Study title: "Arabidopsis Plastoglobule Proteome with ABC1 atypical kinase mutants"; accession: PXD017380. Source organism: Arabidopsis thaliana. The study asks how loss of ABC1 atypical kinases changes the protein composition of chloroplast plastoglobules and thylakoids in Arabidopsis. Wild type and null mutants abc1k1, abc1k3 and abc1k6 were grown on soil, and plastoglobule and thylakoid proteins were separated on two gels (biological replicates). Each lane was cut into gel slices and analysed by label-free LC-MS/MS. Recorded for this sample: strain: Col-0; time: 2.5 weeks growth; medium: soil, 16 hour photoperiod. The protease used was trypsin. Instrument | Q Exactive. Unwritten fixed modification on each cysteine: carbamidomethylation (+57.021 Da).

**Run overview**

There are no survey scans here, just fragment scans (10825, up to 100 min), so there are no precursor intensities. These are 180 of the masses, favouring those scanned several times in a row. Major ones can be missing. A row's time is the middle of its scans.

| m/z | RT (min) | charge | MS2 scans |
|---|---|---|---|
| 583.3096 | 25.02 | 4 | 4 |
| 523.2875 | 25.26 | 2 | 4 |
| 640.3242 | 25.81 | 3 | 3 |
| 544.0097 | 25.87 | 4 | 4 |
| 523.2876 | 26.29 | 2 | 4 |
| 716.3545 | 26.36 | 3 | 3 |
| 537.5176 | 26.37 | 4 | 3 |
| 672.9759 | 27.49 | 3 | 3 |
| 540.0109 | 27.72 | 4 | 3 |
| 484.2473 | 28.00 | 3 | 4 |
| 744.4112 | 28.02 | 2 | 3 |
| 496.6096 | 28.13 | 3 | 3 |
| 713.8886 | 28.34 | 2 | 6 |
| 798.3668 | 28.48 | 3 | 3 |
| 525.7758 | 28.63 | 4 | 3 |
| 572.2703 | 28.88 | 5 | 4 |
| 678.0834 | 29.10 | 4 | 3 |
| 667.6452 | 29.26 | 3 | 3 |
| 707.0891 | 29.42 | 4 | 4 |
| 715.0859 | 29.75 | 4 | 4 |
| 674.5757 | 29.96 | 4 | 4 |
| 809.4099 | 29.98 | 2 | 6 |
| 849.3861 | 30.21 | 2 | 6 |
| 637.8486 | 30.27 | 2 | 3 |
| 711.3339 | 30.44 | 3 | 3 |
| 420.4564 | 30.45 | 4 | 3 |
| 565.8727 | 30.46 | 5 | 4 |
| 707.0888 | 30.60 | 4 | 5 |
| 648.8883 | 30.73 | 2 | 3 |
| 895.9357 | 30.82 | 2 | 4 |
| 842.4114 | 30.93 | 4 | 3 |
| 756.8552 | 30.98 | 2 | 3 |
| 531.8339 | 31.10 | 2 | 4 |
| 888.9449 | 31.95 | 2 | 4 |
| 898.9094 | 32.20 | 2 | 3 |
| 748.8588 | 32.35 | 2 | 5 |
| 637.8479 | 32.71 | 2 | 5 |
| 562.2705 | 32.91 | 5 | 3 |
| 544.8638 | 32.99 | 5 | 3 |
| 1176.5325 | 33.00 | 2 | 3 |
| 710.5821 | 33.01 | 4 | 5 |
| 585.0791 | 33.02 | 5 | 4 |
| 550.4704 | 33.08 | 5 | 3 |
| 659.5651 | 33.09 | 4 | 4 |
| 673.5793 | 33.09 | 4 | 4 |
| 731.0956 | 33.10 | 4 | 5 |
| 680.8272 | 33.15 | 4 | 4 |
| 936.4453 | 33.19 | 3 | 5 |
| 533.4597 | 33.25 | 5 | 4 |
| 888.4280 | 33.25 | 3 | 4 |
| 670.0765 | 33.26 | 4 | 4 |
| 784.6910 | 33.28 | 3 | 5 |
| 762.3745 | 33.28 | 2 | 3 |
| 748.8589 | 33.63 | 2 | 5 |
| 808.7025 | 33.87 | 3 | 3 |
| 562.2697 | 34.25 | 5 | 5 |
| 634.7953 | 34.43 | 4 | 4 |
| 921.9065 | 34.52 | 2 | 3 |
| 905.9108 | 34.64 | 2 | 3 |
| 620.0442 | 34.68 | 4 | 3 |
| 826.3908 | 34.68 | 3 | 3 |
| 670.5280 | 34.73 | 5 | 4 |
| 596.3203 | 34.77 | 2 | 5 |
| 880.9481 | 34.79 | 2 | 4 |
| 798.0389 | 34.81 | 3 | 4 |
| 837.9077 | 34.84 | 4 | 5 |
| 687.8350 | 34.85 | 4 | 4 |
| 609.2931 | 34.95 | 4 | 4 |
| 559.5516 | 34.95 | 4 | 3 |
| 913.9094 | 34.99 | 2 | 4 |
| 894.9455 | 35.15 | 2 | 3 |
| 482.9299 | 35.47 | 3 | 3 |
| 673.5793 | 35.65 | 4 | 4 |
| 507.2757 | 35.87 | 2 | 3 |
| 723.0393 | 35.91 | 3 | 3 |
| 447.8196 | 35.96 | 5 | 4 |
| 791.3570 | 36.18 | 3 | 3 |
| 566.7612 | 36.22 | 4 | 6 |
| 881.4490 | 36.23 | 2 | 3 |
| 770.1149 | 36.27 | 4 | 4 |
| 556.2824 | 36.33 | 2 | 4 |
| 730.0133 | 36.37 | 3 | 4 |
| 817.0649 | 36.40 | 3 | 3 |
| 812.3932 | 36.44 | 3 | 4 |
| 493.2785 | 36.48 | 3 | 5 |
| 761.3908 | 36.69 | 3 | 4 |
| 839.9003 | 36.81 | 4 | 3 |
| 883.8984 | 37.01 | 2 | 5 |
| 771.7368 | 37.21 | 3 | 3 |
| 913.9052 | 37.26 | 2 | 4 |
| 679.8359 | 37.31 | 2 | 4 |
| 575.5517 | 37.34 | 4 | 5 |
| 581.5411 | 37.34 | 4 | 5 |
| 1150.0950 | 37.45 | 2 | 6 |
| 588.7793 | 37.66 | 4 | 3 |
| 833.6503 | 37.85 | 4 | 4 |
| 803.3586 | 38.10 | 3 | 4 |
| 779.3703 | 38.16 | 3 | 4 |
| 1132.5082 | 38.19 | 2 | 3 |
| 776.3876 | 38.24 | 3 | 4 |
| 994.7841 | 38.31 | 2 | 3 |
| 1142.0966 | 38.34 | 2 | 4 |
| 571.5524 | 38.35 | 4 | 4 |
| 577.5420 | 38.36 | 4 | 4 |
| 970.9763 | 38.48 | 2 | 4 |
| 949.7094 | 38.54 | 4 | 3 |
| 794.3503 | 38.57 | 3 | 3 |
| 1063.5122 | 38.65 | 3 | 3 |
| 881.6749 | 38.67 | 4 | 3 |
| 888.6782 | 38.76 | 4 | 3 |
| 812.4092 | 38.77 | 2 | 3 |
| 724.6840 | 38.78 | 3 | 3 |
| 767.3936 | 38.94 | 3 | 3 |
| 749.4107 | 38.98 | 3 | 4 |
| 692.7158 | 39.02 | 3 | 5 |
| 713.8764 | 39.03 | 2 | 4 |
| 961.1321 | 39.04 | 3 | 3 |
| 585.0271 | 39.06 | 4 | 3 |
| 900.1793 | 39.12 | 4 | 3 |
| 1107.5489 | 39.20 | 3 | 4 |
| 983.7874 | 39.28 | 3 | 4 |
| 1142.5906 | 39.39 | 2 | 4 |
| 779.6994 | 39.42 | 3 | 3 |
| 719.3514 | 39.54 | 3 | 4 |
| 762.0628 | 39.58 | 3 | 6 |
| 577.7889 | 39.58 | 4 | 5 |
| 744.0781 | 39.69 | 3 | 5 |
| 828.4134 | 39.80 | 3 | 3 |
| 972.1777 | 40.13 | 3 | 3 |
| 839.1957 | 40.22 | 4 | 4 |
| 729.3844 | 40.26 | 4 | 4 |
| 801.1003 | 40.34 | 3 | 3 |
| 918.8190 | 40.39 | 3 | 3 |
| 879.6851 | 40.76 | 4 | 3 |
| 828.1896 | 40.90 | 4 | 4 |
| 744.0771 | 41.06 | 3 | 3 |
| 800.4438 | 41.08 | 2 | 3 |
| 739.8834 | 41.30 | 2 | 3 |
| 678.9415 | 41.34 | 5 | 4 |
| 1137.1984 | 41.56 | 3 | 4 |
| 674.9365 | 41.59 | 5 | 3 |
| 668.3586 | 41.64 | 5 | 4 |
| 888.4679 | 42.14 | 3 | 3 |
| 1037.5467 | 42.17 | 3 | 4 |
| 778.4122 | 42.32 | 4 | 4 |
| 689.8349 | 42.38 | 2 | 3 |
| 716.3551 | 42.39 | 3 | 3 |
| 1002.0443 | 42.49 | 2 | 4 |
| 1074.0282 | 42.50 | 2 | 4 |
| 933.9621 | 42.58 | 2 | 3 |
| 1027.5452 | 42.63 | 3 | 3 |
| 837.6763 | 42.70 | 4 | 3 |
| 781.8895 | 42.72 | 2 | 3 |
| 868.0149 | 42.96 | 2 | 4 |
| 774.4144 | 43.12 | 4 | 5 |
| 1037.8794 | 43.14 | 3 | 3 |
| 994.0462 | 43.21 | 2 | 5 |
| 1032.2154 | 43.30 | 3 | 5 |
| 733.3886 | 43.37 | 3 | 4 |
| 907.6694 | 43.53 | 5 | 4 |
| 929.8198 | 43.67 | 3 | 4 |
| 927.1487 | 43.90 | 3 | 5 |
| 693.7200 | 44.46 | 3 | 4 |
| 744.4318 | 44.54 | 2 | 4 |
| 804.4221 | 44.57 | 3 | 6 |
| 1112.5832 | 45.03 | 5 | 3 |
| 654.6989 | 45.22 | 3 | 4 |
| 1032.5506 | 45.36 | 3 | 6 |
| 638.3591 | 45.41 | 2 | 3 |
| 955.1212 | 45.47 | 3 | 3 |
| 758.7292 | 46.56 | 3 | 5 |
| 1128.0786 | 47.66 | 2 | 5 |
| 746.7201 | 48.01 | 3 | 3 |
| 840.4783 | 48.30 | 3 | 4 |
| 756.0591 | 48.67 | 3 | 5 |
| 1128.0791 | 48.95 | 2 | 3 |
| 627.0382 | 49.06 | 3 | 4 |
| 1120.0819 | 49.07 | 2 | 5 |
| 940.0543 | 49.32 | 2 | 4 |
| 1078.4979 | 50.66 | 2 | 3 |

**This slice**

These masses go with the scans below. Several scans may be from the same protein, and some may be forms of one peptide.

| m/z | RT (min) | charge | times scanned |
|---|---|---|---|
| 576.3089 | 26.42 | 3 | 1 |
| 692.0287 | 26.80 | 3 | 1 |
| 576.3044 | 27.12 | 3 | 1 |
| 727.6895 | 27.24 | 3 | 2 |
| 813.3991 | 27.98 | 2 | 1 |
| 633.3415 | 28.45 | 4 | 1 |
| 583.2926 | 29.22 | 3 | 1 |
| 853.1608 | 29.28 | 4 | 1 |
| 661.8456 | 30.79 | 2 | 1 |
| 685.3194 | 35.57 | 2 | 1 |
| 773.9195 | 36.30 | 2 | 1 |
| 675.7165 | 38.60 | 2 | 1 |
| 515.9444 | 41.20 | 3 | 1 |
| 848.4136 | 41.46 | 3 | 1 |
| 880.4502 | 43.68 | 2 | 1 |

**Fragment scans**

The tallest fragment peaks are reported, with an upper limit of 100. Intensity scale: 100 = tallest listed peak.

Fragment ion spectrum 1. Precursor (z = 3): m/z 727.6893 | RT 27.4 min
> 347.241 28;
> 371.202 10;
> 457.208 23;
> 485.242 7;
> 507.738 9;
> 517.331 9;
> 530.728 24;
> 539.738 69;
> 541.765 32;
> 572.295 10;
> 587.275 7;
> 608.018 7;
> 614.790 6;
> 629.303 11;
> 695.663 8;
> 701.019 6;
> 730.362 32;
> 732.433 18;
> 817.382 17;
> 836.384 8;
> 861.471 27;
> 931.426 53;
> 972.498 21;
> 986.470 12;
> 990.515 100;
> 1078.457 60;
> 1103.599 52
Fragment ions:
- 371.202: b3
- 457.208: b9-H2O 2+
- 485.242: b4
- 517.331: y5
- 530.728: b10-H2O 2+
- 539.738: b10 2+
- 587.275: b11-H2O 2+
- 629.303: b6
- 730.362: b7
- 732.433: y7
- 817.382: b8
- 861.471: y8
- 931.426: b9
- 972.498: y9-H2O
- 990.515: y9
- 1078.457: b10
- 1103.599: y10
Plausible peptides:
1) RVDNSGTSNM[+15.9949]IEESQAVISK, probability 99%
Protein: Nuclear-pore anchor (NUA, A4GSN8)

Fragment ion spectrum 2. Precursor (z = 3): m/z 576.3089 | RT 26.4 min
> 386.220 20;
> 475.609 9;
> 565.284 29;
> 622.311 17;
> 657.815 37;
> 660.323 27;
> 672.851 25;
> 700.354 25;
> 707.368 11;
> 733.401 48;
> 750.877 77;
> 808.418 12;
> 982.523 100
Fragment ions:
- 622.311: y11 2+
- 657.815: y12 2+
- 660.323: y6
- 707.368: y13 2+
- 750.877: y14 2+
- 982.523: y9
Plausible peptides:
1) IISVACTPPKPDTAEK, probability 90%
Protein: Auxin transport protein BIG (BIG, Q9SRU2)

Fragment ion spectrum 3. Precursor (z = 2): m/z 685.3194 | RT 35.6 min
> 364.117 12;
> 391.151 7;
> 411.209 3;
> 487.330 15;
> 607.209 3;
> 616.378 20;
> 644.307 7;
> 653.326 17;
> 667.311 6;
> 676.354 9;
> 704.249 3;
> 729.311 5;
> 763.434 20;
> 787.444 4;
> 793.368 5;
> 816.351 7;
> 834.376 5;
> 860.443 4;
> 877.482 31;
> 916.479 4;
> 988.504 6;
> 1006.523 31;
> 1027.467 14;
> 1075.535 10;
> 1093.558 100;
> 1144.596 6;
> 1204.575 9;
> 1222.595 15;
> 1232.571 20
Fragment ions:
- 364.117: b3
- 487.330: y4
- 607.209: b5
- 616.378: y5
- 653.326: precursor-CH4SO 2+
- 763.434: y6
- 860.443: y7-NH3
- 877.482: y7
- 988.504: y8-H2O
- 1006.523: y8
- 1075.535: y9-H2O
- 1093.558: y9
- 1204.575: y10-H2O
- 1222.595: y10
Plausible peptides:
1) M[+15.9949]ESENFENLLK, probability 99%
Protein: Nuclear-pore anchor (NUA, A4GSN8)

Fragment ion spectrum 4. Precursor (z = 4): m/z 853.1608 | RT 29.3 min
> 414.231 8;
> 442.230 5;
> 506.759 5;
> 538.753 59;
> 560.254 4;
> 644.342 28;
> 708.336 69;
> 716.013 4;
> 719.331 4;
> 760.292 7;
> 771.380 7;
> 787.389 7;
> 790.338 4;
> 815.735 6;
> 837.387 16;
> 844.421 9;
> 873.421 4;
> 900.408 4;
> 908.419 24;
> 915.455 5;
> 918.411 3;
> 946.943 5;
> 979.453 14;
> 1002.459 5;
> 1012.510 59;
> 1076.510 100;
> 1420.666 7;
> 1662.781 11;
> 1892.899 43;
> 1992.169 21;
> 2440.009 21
Fragment ions:
- 442.230: internal KPTD
- 506.759: y10-CH4SO 2+
- 538.753: y10 2+
- 644.342: y6-CH4SO
- 708.336: y6
- 787.389: b8
- 837.387: y7
- 844.421: y8-CH4SO
- 873.421: b17-H2O 2+
- 908.419: y8
- 915.455: y9-CH4SO
- 946.943: b18 2+
- 979.453: y9
- 1012.510: y10-CH4SO
- 1076.510: y10
- 1420.666: y14
- 1662.781: b16
- 1892.899: b18
Plausible peptides:
1) SIASNSQVSTKPTDM[+15.9949]VTEPSSGIPAAEPSTM[+15.9949]TR, probability 90%
Protein: Nuclear-pore anchor (NUA, A4GSN8)

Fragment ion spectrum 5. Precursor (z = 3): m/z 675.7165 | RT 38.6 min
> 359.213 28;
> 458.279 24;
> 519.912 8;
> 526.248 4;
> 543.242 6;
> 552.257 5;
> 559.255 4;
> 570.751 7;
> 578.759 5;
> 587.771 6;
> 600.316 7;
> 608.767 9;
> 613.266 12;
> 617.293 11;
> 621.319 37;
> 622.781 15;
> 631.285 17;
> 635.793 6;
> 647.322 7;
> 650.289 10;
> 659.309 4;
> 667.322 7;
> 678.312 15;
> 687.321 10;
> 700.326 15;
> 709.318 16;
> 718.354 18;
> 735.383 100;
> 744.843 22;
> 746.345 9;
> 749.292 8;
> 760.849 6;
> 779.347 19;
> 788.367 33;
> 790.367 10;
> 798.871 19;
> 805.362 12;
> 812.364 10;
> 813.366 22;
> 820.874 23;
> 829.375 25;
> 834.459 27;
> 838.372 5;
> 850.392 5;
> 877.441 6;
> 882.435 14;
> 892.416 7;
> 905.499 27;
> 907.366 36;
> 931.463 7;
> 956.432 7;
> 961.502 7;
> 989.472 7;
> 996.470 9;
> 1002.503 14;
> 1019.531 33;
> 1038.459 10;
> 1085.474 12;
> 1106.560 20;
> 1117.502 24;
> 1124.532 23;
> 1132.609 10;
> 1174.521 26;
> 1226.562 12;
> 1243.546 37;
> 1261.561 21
Fragment ions: none
Plausible peptides: no confident match

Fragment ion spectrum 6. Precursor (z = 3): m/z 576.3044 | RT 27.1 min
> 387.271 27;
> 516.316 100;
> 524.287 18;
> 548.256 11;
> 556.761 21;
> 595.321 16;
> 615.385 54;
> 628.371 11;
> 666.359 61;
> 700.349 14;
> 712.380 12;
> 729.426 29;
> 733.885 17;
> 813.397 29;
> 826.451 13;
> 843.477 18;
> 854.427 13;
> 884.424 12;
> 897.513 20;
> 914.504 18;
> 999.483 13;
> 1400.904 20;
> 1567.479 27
Fragment ions:
- 387.271: y3
- 516.316: y4
- 524.287: b5
- 548.256: b11-NH3 2+
- 556.761: b11 2+
- 595.321: b6
- 615.385: y5
- 666.359: b7
- 729.426: y6
- 813.397: b8
- 826.451: y7-NH3
- 843.477: y7
- 884.424: b9
- 914.504: y8
Plausible peptides:
1) TALHTAAM[+15.9949]ANNVELVR, probability 99%
Protein: E3 ubiquitin-protein ligase KEG (KEG, Q9FY48)

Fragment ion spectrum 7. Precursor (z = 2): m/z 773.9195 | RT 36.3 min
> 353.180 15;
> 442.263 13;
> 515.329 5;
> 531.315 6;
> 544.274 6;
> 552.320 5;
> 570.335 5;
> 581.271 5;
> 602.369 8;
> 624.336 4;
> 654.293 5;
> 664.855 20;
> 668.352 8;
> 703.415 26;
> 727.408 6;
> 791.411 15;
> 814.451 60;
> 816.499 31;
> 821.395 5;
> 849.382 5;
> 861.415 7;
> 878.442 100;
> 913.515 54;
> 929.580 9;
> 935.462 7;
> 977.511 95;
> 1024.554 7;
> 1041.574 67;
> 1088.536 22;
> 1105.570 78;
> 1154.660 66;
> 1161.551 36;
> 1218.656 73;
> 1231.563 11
Fragment ions:
- 442.263: b4
- 515.329: y4
- 552.320: b5-H2O
- 664.855: y11-H2O 2+
- 727.408: y6-CH4SO
- 791.411: y6
- 861.415: y7-NH3
- 878.442: y7
- 913.515: y8-CH4SO
- 977.511: y8
- 1041.574: y9-CH4SO
- 1088.536: y9-NH3
- 1105.570: y9
- 1154.660: y10-CH4SO
- 1218.656: y10
Plausible peptides:
1) SLQLQVSEM[+15.9949]NLLR, probability 99%
Protein: Nuclear-pore anchor (NUA, A4GSN8)

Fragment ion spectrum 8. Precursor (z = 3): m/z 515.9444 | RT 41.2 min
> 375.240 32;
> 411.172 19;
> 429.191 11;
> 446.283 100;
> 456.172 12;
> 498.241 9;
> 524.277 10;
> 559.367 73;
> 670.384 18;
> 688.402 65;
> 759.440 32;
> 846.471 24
Fragment ions:
- 375.240: y3
- 429.191: b4
- 524.277: b5-H2O
- 559.367: y5
- 670.384: y6-H2O
- 688.402: y6
- 759.440: y7
- 846.471: y8
Plausible peptides:
1) EDALLSASAEIASLR, probability 90%
Protein: Nuclear-pore anchor (NUA, A4GSN8)

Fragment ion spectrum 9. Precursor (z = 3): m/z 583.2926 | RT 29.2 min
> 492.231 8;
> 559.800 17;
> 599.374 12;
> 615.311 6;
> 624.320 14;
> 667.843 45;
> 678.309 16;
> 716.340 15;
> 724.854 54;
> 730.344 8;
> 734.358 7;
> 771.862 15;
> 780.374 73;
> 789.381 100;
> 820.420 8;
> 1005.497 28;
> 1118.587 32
Fragment ions:
- 492.231: y4
- 559.800: y9 2+
- 615.311: y10-H2O 2+
- 624.320: y10 2+
- 667.843: y11 2+
- 678.309: y5
- 716.340: y12-NH3 2+
- 724.854: y12 2+
- 780.374: y13-H2O 2+
- 789.381: y13 2+
- 820.420: y6
- 1005.497: y8
- 1118.587: y9
Plausible peptides:
1) GIENSELNAK[+14.0157]WSEEK, probability 90%
Protein: Nuclear-pore anchor (NUA, A4GSN8)

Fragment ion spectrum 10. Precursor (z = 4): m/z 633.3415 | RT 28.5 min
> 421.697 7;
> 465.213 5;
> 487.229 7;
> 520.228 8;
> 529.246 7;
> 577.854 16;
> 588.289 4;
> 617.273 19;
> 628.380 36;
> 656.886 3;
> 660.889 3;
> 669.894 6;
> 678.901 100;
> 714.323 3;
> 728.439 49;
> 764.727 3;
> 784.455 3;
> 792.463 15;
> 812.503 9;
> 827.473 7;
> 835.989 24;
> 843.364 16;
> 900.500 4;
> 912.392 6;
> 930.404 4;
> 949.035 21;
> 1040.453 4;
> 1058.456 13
Fragment ions:
- 421.697: b8-H2O 2+
- 465.213: b9-H2O 2+
- 529.246: b10-H2O 2+
- 577.854: y10 2+
- 617.273: b6-NH3
- 628.380: y11 2+
- 669.894: y12-H2O 2+
- 678.901: y12 2+
- 714.323: b7-NH3
- 728.439: y13 2+
- 792.463: y14 2+
- 812.503: y7
- 827.473: y15-NH3 2+
- 835.989: y15 2+
- 843.364: b8-NH3
- 900.500: y16 2+
- 930.404: b9-NH3
- 949.035: y17 2+
- 1058.456: b10-NH3
Plausible peptides:
1) QPAAHEPESQVTTSVRPVQTLVR, probability 90%
Protein: Nuclear-pore anchor (NUA, A4GSN8)

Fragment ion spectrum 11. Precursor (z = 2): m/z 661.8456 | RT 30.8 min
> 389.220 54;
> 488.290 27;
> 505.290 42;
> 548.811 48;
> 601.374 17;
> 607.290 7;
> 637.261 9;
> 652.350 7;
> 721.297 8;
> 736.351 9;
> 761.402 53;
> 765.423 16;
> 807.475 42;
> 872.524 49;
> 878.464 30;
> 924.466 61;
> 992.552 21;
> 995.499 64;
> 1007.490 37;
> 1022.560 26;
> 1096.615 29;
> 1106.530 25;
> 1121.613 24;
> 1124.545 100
Fragment ions:
- 389.220: y3
- 488.290: y4
- 601.374: y5
- 761.402: y6
- 924.466: y7
- 995.499: y8
- 1106.530: y9-H2O
- 1124.545: y9
Plausible peptides:
1) VVEAYCLVNQK, probability 99%
Protein: Nuclear-pore anchor (NUA, A4GSN8)

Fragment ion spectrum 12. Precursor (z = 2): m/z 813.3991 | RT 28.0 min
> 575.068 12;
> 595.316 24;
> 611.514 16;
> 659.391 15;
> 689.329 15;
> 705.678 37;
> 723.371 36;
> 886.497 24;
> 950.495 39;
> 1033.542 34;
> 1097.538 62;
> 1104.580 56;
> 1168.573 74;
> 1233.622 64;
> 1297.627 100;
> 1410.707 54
Fragment ions:
- 595.316: y5
- 723.371: y6
- 950.495: y8
- 1033.542: y9-CH4SO
- 1097.538: y9
- 1104.580: y10-CH4SO
- 1168.573: y10
- 1233.622: y11-CH4SO
- 1297.627: y11
- 1410.707: y12
Plausible peptides:
1) SQIEAM[+15.9949]NIQM[+15.9949]STLK, probability 99%
Protein: Nuclear-pore anchor (NUA, A4GSN8)

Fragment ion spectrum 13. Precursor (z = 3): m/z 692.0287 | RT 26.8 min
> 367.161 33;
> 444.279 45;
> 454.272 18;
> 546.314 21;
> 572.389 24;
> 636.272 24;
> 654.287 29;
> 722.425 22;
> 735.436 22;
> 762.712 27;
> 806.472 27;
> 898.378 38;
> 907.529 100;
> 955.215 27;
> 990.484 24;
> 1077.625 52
Fragment ions:
- 367.161: b8-H2O 2+
- 444.279: y4
- 454.272: y8 2+
- 636.272: b7-H2O
- 654.287: b7
- 735.436: y6
- 806.472: y7
- 898.378: b9
- 907.529: y8
- 1077.625: y10
Plausible peptides:
1) HPTGSSSPM[+15.9949]VGITAYKPLSK, probability 90%
Protein: Auxin transport protein BIG (BIG, Q9SRU2)

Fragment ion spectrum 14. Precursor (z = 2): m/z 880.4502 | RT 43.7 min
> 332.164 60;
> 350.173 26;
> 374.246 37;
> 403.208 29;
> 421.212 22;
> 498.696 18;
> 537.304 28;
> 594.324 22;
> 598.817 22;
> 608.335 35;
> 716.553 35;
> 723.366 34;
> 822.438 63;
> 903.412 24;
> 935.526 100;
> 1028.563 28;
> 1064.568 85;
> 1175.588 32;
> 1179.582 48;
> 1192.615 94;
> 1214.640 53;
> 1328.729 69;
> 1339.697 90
Fragment ions:
- 332.164: b3-H2O
- 350.173: b3
- 374.246: y4
- 403.208: y8-NH3 2+
- 421.212: b4
- 537.304: y5
- 608.335: y6
- 723.366: y7
- 822.438: y8
- 935.526: y9
- 1064.568: y10
- 1175.588: y11-NH3
- 1192.615: y11
- 1339.697: y12
Plausible peptides:
1) FTTAFQEIVDAYGVAK, probability 99%
Protein: V-type proton ATPase subunit a2 (VHA-a2, Q9SJT7)

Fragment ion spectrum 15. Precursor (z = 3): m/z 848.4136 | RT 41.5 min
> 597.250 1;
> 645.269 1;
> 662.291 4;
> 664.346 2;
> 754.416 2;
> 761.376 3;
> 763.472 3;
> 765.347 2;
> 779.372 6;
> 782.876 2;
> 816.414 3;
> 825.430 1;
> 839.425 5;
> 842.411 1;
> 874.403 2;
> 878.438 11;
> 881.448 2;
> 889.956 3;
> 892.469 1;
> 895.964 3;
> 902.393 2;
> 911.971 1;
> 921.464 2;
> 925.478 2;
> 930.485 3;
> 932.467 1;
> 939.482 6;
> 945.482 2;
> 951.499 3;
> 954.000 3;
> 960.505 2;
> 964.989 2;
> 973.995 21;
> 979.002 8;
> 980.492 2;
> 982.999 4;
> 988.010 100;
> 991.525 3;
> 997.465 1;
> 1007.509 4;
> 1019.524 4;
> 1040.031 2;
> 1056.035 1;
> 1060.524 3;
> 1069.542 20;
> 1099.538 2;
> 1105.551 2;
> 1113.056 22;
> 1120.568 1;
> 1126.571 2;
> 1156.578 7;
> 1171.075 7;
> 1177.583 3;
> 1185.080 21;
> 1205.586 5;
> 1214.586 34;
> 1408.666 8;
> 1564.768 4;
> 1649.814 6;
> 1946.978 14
Fragment ions: none
Plausible peptides: none found

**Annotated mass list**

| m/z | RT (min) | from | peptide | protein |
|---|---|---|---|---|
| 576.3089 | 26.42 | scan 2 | IISVACTPPKPDTAEK | BIG |
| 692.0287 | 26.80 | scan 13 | HPTGSSSPM[+15.9949]VGITAYKPLSK | BIG |
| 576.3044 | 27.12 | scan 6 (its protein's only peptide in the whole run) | TALHTAAM[+15.9949]ANNVELVR | KEG (rests on one peptide) |
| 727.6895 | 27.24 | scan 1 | RVDNSGTSNM[+15.9949]IEESQAVISK | NUA |
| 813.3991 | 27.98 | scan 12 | SQIEAM[+15.9949]NIQM[+15.9949]STLK | NUA |
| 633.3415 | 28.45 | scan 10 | QPAAHEPESQVTTSVRPVQTLVR | NUA |
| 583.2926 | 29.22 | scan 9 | GIENSELNAK[+14.0157]WSEEK | NUA |
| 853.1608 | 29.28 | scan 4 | SIASNSQVSTKPTDM[+15.9949]VTEPSSGIPAAEPSTM[+15.9949]TR | NUA |
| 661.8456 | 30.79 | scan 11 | VVEAYCLVNQK | NUA |
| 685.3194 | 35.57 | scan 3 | M[+15.9949]ESENFENLLK | NUA |
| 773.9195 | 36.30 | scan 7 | SLQLQVSEM[+15.9949]NLLR | NUA |
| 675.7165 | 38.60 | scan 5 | unknown | - |
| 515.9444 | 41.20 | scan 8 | EDALLSASAEIASLR | NUA |
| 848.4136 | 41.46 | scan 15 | unknown | - |
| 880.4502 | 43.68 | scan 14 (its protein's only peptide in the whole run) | FTTAFQEIVDAYGVAK | VHA-a2 (rests on one peptide) |

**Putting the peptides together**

- Scans 1, 3, 4, 7, 8, 9, 10, 11 and 12: 9 peptides of Nuclear-pore anchor (NUA, A4GSN8). These scans cover residues 373-392, 465-475, 1036-1050, 1058-1071, 1127-1141, 1266-1278, 1307-1317, 1624-1656 and 1733-1755 of its 2093 residues.
- Scans 2 and 13: 2 peptides of Auxin transport protein BIG (BIG, Q9SRU2). These scans cover residues 2088-2107 and 3809-3824 of its 5098 residues.